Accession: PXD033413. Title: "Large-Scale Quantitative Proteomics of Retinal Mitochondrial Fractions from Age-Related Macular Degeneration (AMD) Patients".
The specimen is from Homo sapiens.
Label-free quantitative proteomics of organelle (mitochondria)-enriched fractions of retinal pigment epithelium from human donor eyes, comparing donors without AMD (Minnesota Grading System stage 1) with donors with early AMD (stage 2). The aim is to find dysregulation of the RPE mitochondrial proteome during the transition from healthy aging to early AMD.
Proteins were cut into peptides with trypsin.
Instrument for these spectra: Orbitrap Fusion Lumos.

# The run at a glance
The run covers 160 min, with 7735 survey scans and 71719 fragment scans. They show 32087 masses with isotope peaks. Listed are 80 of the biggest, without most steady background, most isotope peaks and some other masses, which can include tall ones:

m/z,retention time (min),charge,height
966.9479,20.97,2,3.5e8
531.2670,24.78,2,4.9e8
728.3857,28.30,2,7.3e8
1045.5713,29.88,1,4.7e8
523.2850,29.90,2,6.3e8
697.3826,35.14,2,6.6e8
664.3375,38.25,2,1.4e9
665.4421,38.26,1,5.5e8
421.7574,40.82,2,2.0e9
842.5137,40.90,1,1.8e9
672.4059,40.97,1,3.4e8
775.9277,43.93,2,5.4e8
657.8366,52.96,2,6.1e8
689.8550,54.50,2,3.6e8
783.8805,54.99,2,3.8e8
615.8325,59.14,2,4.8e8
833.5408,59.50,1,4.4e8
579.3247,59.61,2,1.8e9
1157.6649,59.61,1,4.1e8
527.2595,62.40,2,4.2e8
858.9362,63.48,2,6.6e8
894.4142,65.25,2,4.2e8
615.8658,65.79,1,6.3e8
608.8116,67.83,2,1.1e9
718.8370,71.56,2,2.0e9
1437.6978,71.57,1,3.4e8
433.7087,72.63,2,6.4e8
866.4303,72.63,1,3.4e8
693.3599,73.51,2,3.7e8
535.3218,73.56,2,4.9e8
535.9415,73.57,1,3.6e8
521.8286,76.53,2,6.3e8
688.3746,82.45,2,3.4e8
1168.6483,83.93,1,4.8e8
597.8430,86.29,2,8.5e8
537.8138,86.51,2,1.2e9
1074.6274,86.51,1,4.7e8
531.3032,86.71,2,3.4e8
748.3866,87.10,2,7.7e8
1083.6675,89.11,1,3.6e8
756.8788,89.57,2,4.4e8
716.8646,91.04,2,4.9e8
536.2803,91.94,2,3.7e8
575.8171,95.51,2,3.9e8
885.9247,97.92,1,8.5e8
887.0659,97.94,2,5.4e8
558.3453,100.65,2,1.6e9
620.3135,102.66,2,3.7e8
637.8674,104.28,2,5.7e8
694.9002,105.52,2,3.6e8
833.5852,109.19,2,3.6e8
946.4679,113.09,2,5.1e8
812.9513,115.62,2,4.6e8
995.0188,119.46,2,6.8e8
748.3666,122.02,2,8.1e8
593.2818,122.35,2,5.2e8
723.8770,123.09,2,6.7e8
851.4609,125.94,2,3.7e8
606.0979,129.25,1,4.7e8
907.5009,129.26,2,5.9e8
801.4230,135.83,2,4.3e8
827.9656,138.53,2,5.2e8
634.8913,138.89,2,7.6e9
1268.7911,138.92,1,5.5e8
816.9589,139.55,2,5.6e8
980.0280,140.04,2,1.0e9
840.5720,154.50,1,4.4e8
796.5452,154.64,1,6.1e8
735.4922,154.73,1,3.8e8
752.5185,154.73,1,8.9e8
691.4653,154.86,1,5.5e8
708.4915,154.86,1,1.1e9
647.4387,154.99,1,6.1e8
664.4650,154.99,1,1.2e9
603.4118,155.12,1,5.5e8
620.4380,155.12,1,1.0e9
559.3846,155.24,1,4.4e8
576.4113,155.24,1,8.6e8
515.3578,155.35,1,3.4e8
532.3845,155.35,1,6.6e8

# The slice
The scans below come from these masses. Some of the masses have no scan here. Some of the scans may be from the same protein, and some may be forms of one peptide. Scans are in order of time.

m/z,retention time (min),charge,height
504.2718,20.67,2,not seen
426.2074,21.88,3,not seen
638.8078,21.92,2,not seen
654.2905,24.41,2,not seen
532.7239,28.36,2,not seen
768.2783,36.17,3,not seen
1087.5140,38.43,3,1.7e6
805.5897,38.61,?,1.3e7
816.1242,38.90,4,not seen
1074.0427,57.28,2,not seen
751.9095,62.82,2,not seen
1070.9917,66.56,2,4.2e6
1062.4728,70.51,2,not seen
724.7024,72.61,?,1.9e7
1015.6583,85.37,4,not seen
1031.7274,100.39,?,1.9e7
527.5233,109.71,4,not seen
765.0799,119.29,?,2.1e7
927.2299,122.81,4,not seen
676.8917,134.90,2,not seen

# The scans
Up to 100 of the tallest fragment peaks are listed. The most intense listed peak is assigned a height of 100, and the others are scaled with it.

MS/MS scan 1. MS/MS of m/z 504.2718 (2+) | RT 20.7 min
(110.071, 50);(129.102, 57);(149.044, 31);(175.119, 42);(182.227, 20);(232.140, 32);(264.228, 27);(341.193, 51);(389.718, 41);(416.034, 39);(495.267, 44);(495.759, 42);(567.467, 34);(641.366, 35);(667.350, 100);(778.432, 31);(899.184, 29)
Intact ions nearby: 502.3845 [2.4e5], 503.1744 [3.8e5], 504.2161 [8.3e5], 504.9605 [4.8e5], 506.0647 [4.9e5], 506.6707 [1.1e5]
Candidates, best first: {"PSRPGPPSGR": "85%"}
Protein: Lipolysis-stimulated lipoprotein receptor (LSR, Q86X29)
Fragment annotation: y1+ 175.119, y2+ 232.140, y7+ 667.350, b3+ 341.193, b5+ 495.267, p-NH3++ 495.759

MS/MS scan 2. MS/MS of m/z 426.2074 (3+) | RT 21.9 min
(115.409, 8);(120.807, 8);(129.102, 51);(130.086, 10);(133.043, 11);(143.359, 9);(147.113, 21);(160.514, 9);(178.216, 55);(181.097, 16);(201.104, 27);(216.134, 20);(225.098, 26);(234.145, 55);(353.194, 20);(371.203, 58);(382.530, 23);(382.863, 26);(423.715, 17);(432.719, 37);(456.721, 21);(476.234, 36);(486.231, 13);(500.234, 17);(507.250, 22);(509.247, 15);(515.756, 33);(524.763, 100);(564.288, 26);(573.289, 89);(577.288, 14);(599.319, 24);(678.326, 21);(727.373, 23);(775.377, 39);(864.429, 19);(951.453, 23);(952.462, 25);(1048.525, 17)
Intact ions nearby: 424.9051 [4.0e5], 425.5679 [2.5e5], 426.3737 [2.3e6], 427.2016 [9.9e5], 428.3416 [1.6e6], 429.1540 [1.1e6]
Candidates, best first: {"MPPSHQLDHSK": "99%"}
Protein: Rho GTPase-activating protein 1 (ARHGAP1, Q07960)
Fragment annotation: y1+ 147.113, y2+ 234.145, y3+ 371.203, y4+ 486.231, y5+ 599.319, y6+ 727.373, y7+ 864.429, y7++ 432.719, y8+ 951.453, y8++ 476.234, y9+ 1048.525, y9++ 524.763, y10++ 573.289, y10+++ 382.530, y1-H2O+ 129.102, y1-NH3+ 130.086, y2-H2O+ 216.134, y3-H2O+ 353.194, y7-H2O++ 423.715, y9-H2O++ 515.756, y10-H2O++ 564.288, a2+ 201.104, SH internal 225.098, y10+++ 13C 382.863, y8+ 13C 952.462

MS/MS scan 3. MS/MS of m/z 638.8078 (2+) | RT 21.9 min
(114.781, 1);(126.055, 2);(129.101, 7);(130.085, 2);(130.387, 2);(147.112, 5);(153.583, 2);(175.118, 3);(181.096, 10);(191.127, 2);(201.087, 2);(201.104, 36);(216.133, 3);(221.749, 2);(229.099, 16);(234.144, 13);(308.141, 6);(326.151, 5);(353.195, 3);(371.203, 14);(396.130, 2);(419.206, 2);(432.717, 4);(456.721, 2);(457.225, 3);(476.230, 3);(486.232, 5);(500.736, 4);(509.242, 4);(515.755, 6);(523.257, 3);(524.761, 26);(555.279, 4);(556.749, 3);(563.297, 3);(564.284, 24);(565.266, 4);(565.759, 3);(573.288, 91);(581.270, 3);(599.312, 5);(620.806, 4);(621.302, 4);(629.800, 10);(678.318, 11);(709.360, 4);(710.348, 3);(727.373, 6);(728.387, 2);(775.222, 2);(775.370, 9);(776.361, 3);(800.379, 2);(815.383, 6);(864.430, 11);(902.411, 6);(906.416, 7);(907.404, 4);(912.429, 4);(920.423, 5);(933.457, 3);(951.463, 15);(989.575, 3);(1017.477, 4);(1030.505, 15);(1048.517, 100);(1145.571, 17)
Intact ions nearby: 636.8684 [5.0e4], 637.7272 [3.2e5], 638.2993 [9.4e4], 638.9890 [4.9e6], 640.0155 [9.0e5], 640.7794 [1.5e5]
Same neutral mass as scan 2, at another charge and at about the same time. Recurring here: that scan's y6+, y7+, y7++, y8+, y8++, y9+, y9++ and y10++.
Candidates, best first: {"MPPSHQLDHSK": "99%"}
Protein: Rho GTPase-activating protein 1 (ARHGAP1, Q07960)
Fragment annotation: y1+ 147.112, y2+ 234.144, y3+ 371.203, y4+ 486.232, y5+ 599.312, y6+ 727.373, y7+ 864.430, y7++ 432.717, y8+ 951.463, y8++ 476.230, y9+ 1048.517, y9++ 524.761, y10+ 1145.571, y10++ 573.288, b2+ 229.099, b3+ 326.151, b8+ 906.416, b10++ 565.759, y1-H2O+ 129.101, y1-NH3+ 130.085, y2-H2O+ 216.133, y3-H2O+ 353.195, y6-H2O+ 709.360, y6-NH3+ 710.348, y8-H2O+ 933.457, y9-H2O+ 1030.505, y9-H2O++ 515.755, y10-H2O++ 564.284, b3-H2O+ 308.141, b10-H2O++ 556.749, a2+ 201.104, p-H2O++ 629.800, PPSH internal 419.206, PSHQLD internal 678.318

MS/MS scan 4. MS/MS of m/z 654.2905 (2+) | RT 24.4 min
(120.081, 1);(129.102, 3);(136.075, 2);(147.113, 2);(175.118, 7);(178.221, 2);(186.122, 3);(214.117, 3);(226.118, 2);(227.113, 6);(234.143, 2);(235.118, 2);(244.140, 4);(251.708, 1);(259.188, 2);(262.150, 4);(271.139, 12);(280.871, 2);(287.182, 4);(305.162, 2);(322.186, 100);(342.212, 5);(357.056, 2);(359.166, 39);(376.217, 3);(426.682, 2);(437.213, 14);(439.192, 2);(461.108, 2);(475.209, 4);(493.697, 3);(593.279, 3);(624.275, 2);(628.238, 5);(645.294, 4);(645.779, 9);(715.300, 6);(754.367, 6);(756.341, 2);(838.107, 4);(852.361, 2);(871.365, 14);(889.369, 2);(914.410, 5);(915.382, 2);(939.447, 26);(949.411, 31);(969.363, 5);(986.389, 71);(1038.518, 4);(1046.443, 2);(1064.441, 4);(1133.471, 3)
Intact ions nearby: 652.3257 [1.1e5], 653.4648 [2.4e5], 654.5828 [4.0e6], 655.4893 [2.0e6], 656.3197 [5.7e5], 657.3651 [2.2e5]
Candidates, best first: {"SRDPHYDDFR": "99%"}
Protein: Lipolysis-stimulated lipoprotein receptor (LSR, Q86X29)
Fragment annotation: y1+ 175.118, y2+ 322.186, y3+ 437.213, y5+ 715.300, y6+ 852.361, y6++ 426.682, y7+ 949.411, y7++ 475.209, y8+ 1064.441, b2+ 244.140, b3+ 359.166, b5+ 593.279, b6+ 756.341, b7+ 871.365, b8+ 986.389, b8++ 493.697, b9+ 1133.471, y2-NH3+ 305.162, y8-H2O+ 1046.443, b2-NH3+ 227.113, b4-NH3+ 439.192, b8-NH3+ 969.363, p-H2O++ 645.294, p-NH3++ 645.779, PH internal 235.118, PHYDD internal 628.238, Imm-F 120.081, Imm-Y 136.075

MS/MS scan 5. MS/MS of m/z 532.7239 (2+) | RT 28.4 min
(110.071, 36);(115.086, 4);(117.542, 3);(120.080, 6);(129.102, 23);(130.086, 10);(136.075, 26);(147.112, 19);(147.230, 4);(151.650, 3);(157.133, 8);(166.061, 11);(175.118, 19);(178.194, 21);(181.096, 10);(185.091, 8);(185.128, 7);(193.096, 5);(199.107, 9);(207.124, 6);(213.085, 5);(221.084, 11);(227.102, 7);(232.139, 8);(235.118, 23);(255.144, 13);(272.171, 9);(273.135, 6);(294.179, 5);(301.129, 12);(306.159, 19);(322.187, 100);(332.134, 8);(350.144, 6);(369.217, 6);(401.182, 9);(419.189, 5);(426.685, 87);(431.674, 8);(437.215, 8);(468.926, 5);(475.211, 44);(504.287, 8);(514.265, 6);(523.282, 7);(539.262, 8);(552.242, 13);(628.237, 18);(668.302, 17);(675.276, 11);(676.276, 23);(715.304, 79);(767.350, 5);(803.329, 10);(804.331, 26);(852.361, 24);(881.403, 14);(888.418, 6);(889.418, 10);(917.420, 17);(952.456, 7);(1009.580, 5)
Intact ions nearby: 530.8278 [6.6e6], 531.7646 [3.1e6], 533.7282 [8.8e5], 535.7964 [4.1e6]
Compared with scan 4, this peptide measures about 243.13 Da lighter. Recurring here: scan 4's y1+, y2+, y3+, y5+, y6+, y6++ and y7++. Moved by the same mass: that scan's b5+ to 350.144 (b3+ here), b7+ to 628.237 (b5+ here).
Candidates, best first: {"DPHYDDFR": "99%"}
Protein: Lipolysis-stimulated lipoprotein receptor (LSR, Q86X29)
Fragment annotation: y1+ 175.118, y2+ 322.187, y3+ 437.215, y4+ 552.242, y5+ 715.304, y6+ 852.361, y6++ 426.685, y7++ 475.211, b2+ 213.085, b3+ 350.144, b5+ 628.237, b3-H2O+ 332.134, a2+ 185.091, PH-CO internal 207.124, PH internal 235.118, HY-CO internal 273.135, HY internal 301.129, Imm-H 110.071, Imm-F 120.080, Imm-Y 136.075

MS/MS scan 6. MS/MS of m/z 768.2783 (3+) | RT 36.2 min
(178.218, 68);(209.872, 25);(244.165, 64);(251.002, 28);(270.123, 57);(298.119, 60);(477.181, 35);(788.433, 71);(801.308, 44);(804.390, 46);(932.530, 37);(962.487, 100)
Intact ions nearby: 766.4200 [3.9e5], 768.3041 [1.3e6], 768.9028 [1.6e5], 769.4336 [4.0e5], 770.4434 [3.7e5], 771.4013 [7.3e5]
Candidates, best first: {"(-17.03)-QWEC(+57.02)DGENDC(+57.02)HDQSDEAPK": "60%"}
Protein: Prolow-density lipoprotein receptor-related protein 1 (LRP1, Q07954), if the peptide is right
Fragment annotation: y2+ 244.165, y14++ 801.308, b2+ 298.119, a2+ 270.123

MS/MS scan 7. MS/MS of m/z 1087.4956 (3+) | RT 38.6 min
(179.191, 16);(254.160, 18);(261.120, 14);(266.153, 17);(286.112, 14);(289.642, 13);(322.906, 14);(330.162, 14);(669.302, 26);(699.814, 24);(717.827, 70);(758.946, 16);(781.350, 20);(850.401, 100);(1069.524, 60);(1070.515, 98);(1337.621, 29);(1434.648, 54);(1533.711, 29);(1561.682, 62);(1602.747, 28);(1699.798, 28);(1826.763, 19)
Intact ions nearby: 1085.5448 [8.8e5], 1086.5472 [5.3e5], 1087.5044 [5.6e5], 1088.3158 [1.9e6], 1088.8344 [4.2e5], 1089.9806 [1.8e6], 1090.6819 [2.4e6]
Candidates, best first: {"RPHKEEEEEAYYPPAPPPYSETDSQASR": "60%"}
Protein: Lipolysis-stimulated lipoprotein receptor (LSR, Q86X29), if the peptide is right
Fragment annotation: y12+ 1337.621, y12++ 669.302, y13+ 1434.648, y13++ 717.827, y15+ 1602.747, y16+ 1699.798, y16++ 850.401, b2+ 254.160, b11++ 699.814, b12+ 1561.682, b12++ 781.350

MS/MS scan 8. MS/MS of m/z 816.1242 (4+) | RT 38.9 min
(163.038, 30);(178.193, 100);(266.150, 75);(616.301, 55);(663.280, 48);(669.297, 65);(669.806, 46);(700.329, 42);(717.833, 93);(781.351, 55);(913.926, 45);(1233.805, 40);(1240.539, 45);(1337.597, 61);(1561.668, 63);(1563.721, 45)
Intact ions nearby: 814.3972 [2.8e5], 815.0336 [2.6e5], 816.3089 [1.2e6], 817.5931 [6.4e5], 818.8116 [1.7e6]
Candidates, best first: {"RPHKEEEEEAYYPPAPPPYSETDSQASR as its M+1 isotope": "60%"}
Protein: Lipolysis-stimulated lipoprotein receptor (LSR, Q86X29), if the peptide is right
Fragment annotation: y11+ 1240.539, y12+ 1337.597, y12++ 669.297, y13++ 717.833, b12+ 1561.668, b12++ 781.351, b15++ 913.926, PPA internal 266.150

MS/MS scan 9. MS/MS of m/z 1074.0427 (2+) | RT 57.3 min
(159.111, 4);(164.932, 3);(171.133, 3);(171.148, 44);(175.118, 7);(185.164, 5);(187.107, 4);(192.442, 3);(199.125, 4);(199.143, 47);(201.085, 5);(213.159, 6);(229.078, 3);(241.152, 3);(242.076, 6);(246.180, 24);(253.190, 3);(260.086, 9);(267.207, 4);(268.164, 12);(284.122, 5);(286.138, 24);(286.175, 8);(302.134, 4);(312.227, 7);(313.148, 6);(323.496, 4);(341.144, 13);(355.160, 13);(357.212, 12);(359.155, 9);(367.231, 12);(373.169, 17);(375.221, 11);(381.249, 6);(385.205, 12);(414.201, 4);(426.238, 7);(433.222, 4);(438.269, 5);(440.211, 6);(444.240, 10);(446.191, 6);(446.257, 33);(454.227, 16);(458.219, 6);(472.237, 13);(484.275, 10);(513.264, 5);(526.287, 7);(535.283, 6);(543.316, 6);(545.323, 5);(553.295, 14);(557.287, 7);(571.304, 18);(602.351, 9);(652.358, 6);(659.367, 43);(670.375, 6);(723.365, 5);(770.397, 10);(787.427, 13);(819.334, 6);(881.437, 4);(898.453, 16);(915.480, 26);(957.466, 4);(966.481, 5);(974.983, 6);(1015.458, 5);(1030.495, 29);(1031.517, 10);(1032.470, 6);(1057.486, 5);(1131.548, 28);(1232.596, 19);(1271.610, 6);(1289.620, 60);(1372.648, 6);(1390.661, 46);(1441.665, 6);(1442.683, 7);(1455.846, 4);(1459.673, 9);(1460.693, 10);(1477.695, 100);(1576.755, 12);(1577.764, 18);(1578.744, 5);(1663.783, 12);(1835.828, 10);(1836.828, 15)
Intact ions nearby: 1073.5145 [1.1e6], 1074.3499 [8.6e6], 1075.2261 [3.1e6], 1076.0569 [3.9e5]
Candidates, best first: {"VVLGDSVSTGTTDQQGGVAEVK": "99%"}
Protein: Guided entry of tail-anchored proteins factor CAMLG (CAMLG, P49069)
Fragment annotation: y2+ 246.180, y3+ 375.221, y4+ 446.257, y5+ 545.323, y6+ 602.351, y7+ 659.367, y8+ 787.427, y10+ 1030.495, y11+ 1131.548, y13+ 1289.620, y14+ 1390.661, y15+ 1477.695, y16+ 1576.755, y17+ 1663.783, y19+ 1835.828, y20++ 974.983, b2+ 199.143, b3+ 312.227, b5+ 484.275, b6+ 571.304, b7+ 670.375, b10+ 915.480, b13+ 1232.596, y3-H2O+ 357.212, y8-NH3+ 770.397, y9-NH3+ 898.453, y11-H2O++ 557.287, y13-H2O+ 1271.610, y14-H2O+ 1372.648, y15-H2O+ 1459.673, y15-NH3+ 1460.693, b6-H2O+ 553.295, b7-H2O+ 652.358, a2+ 171.148, SV-CO internal 159.111, VL-CO internal 185.164, SV internal 187.107, AE internal 201.085, VL internal 213.159, GDS-H2O internal 242.076, GDS internal 260.086, DSV-H2O internal 284.122, LGD internal 286.138, DSV internal 302.134, GDSV internal 359.155, LGDS internal 373.169, VLGD internal 385.205, y16+ 13C 1577.764, y19+ 13C 1836.828

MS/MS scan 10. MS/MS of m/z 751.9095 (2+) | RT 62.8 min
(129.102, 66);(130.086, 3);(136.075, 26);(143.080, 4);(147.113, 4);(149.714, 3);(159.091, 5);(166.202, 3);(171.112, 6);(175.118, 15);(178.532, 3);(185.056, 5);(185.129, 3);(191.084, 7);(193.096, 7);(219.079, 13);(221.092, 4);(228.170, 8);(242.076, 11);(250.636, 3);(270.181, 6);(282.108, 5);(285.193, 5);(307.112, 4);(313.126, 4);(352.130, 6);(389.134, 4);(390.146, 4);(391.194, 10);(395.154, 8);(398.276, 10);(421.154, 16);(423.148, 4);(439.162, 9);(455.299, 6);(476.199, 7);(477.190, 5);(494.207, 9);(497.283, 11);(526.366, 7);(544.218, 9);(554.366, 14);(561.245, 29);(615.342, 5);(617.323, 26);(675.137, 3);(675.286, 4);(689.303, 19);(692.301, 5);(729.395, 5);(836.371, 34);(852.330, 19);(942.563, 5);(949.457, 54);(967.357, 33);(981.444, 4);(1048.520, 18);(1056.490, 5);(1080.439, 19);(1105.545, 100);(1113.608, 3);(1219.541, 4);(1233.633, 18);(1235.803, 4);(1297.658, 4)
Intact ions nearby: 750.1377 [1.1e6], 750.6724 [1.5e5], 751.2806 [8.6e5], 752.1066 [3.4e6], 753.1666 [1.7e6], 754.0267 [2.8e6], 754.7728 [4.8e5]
Candidates, best first: {"LGVKGVLFQPC(+57.02)ER": "99%"}
Protein: Prolow-density lipoprotein receptor-related protein 1 (LRP1, Q07954)
Fragment annotation: y1+ 175.118, y4+ 561.245, y5+ 689.303, y6+ 836.371, y7+ 949.457, y8+ 1048.520, y9+ 1105.545, y10+ 1233.633, y10++ 617.323, b2+ 171.112, b3+ 270.181, b4+ 398.276, b5+ 455.299, b6+ 554.366, b9+ 942.563, y4-NH3+ 544.218, VK internal 228.170, GVK internal 285.193
Likely co-fragmented peptide: DSGYIDC(+57.02)WDSER, 2+, precursor 751.79. Ions: y3+ 391.194, b4+ 423.148, y5+ 692.301, y6+ 852.330, y7+ 967.357, y8+ 1080.439

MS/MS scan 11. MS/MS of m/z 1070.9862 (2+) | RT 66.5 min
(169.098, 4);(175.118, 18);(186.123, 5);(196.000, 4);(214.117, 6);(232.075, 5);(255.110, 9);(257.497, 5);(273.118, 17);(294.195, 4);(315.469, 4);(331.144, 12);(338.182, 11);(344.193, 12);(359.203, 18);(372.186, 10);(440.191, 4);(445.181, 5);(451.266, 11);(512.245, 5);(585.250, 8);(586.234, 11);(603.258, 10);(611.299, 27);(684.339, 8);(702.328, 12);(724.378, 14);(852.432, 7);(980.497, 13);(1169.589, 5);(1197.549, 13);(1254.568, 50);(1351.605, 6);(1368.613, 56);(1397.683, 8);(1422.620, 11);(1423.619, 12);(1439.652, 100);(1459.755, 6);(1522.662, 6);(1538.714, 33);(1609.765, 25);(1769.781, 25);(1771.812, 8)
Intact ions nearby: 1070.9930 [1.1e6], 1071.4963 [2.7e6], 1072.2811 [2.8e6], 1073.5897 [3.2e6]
Candidates, best first: {"GTNVC(+57.02)AVANGGC(+57.02)QQLC(+57.02)LYR": "99%"}
Protein: Prolow-density lipoprotein receptor-related protein 1 (LRP1, Q07954)
Fragment annotation: y1+ 175.118, y2+ 338.182, y3+ 451.266, y4+ 611.299, y5+ 724.378, y6+ 852.432, y7+ 980.497, y9+ 1197.549, y10+ 1254.568, y11+ 1368.613, y12+ 1439.652, y13+ 1538.714, y14+ 1609.765, y15+ 1769.781, b3+ 273.118, b4+ 372.186, b6+ 603.258, b7+ 702.328, y11-NH3+ 1351.605, y12-NH3+ 1422.620, b3-H2O+ 255.110, b6-H2O+ 585.250, b6-NH3+ 586.234, a4+ 344.193, NV-CO internal 186.123, NV internal 214.117, C(+57.02)A internal 232.075, VC(+57.02)A internal 331.144, y12-NH3+ 13C 1423.619

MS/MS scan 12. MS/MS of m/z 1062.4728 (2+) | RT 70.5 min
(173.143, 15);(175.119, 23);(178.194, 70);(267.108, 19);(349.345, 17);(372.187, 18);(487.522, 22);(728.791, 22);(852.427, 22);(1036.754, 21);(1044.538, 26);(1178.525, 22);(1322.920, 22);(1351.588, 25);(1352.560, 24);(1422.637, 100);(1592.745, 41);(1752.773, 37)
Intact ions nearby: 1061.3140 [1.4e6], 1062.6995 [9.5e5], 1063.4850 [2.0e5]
Candidates, best first: {"GTNVC(+57.02)AVAN(-17.03)GGC(+57.02)QQLC(+57.02)LYR": "20%", "GTNVC(+57.02)AVANGGC(+57.02)Q(-17.03)QLC(+57.02)LYR": "15%"}
The doubt is over which residue is modified.
Protein: Prolow-density lipoprotein receptor-related protein 1 (LRP1, Q07954), if the peptide is right
Fragment annotation for the first candidate: y1+ 175.119, y6+ 852.427, y11+ 1351.588, y12+ 1422.637, y14+ 1592.745, y15+ 1752.773, b4+ 372.187

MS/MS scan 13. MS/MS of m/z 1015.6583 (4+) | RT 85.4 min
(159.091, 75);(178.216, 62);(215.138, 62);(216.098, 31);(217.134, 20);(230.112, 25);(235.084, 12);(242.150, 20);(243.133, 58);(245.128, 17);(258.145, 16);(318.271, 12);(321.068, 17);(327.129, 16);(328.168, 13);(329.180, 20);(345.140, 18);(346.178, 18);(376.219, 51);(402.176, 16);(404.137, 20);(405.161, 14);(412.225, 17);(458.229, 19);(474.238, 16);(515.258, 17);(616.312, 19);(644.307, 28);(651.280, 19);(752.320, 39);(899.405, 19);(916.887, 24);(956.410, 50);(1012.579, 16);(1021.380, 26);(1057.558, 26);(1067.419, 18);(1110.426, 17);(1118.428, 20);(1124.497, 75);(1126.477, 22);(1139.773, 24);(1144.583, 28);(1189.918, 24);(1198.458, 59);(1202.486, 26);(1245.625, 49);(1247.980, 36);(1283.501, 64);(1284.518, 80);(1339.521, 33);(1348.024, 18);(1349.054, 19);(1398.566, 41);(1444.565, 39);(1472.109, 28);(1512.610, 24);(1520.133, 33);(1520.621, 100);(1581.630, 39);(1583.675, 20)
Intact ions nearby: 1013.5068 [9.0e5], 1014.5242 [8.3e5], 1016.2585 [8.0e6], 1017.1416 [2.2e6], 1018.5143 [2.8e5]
Candidates, best first: {"LQ(+0.98)SGAWGC(+57.02)C(+57.02)PFTQAVC(+57.02)C(+57.02)EDHIHC(+57.02)C(+57.02)PAGFTC(+57.02)DTQK": "40%", "LQSGAWGC(+57.02)C(+57.02)PFTQ(+0.98)AVC(+57.02)C(+57.02)EDHIHC(+57.02)C(+57.02)PAGFTC(+57.02)DTQK": "35%", "LQSGAWGC(+57.02)C(+57.02)PFTQAVC(+57.02)C(+57.02)EDHIHC(+57.02)C(+57.02)PAGFTC(+57.02)DTQK as its M+1 isotope": "20%"}
Protein: Progranulin (GRN, P28799)
Fragment annotation for the first candidate: y3+ 376.219, y5+ 651.280, y6+ 752.320, y7+ 899.405, y8+ 956.410, y10+ 1124.497, y11+ 1284.518, y12+ 1444.565, y13+ 1581.630, y19++ 1198.458, y20++ 1247.980, y21++ 1283.501, y25++ 1520.133, b2+ 243.133, b5+ 458.229, b6+ 644.307, b9+ 1021.380, b10+ 1118.428, y2-NH3+ 258.145, y19-NH3++ 1189.918, a2+ 215.138, a6+ 616.312, SGA internal 216.098, PF-CO internal 217.134, TQ internal 230.112, PF internal 245.128, C(+57.02)C(+57.02) internal 321.068, DTQ-H2O internal 327.129, PFT-H2O internal 328.168, DTQ internal 345.140, PFT internal 346.178, SGAW internal 402.176, WGC(+57.02) internal 404.137, C(+57.02)PF internal 405.161, Imm-W 159.091

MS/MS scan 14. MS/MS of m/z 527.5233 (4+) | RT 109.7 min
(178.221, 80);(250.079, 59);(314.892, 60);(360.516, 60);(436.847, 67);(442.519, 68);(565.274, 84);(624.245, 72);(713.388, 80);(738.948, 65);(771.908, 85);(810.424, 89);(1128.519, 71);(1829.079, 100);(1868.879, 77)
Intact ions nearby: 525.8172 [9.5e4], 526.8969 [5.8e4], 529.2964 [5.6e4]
Candidates, best first: {"HGLEQYLSRFEEAMKLR": "60%"}
Protein: Guided entry of tail-anchored proteins factor CAMLG (CAMLG, P49069), if the peptide is right
Fragment annotation: y12++ 771.908, b5+ 565.274

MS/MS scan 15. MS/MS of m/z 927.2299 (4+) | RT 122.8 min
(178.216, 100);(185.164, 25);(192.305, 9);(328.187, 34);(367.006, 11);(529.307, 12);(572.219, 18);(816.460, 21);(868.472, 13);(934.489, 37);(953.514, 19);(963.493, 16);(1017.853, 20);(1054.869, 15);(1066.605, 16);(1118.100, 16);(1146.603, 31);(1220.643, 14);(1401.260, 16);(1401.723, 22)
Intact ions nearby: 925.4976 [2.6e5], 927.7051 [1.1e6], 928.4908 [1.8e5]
Candidates, best first: {"VIDLSQYSPTYFGPEHAQVLSGHLLHSSLPGLSR": "60%"}
Protein: DmX-like protein 1 (DMXL1, Q9Y485), if the peptide is right
Fragment annotation: y5+ 529.307, y8+ 816.460, y9+ 953.514, y10+ 1066.605, y21++ 1118.100, y22++ 1146.603, b3+ 328.187, a2+ 185.164

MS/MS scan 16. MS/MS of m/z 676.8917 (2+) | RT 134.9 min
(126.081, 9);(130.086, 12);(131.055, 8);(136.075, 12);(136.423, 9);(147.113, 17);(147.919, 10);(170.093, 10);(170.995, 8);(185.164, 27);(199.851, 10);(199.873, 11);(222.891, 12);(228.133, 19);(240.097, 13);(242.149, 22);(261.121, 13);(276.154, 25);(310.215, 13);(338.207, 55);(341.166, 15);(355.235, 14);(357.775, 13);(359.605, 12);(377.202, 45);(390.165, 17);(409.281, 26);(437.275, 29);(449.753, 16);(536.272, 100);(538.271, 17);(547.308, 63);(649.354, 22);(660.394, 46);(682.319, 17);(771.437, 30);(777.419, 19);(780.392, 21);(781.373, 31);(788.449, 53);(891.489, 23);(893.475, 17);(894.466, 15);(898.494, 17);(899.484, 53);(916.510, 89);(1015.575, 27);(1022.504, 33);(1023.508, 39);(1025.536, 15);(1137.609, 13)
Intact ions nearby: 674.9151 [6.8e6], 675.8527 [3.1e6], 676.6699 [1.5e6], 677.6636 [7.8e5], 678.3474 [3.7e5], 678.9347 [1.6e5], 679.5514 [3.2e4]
Candidates, best first: {"(-17.03)-QLLVQQLGLTEK": "99%"}
Protein: Rho guanine nucleotide exchange factor 12 (ARHGEF12, Q9NZN5)
Fragment annotation: y1+ 147.113, y2+ 276.154, y3+ 377.202, y5+ 547.308, y6+ 660.394, y7+ 788.449, y8+ 916.510, y9+ 1015.575, b3+ 338.207, b4+ 437.275, y1-NH3+ 130.086, y8-H2O+ 898.494, y8-NH3+ 899.484, y8-H2O++ 449.753, a3+ 310.215, a4+ 409.281, VQ internal 228.133, QL internal 242.149

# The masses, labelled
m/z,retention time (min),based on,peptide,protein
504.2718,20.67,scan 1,PSRPGPPSGR,LSR
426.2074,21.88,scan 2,MPPSHQLDHSK,ARHGAP1
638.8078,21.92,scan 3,MPPSHQLDHSK,ARHGAP1
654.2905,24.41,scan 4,SRDPHYDDFR,LSR
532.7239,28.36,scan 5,DPHYDDFR,LSR
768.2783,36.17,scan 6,(-17.03)-QWEC(+57.02)DGENDC(+57.02)HDQSDEAPK (uncertain),"LRP1, if the peptide is right"
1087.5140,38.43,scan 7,RPHKEEEEEAYYPPAPPPYSETDSQASR (uncertain),"LSR, if the peptide is right"
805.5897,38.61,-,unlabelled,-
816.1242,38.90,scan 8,RPHKEEEEEAYYPPAPPPYSETDSQASR as its M+1 isotope (uncertain),"LSR, if the peptide is right"
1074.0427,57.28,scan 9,VVLGDSVSTGTTDQQGGVAEVK,CAMLG
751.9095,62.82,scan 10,LGVKGVLFQPC(+57.02)ER,LRP1
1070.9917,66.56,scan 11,GTNVC(+57.02)AVANGGC(+57.02)QQLC(+57.02)LYR,LRP1
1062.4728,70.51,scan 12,GTNVC(+57.02)AVAN(-17.03)GGC(+57.02)QQLC(+57.02)LYR (only a guess),"LRP1, if the peptide is right"
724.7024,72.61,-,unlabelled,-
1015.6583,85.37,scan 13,LQ(+0.98)SGAWGC(+57.02)C(+57.02)PFTQAVC(+57.02)C(+57.02)EDHIHC(+57.02)C(+57.02)PAGFTC(+57.02)DTQK (modification uncertain),GRN
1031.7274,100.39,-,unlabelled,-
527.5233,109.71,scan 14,HGLEQYLSRFEEAMKLR (uncertain),"CAMLG, if the peptide is right"
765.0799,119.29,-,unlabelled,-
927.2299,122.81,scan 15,VIDLSQYSPTYFGPEHAQVLSGHLLHSSLPGLSR (uncertain),"DMXL1, if the peptide is right"
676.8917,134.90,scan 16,(-17.03)-QLLVQQLGLTEK,ARHGEF12

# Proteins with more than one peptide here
- Scans 1, 4 and 5: 3 peptides of Lipolysis-stimulated lipoprotein receptor (LSR, Q86X29). These scans cover residues 417-426 and 546-555 of its 649 residues. Scans 7 and 8 may belong here too.
- Scans 10 and 11: 2 peptides of Prolow-density lipoprotein receptor-related protein 1 (LRP1, Q07954). These scans cover residues 2155-2173 and 2650-2662 of its 4544 residues. Scans 6 and 12 may belong here too.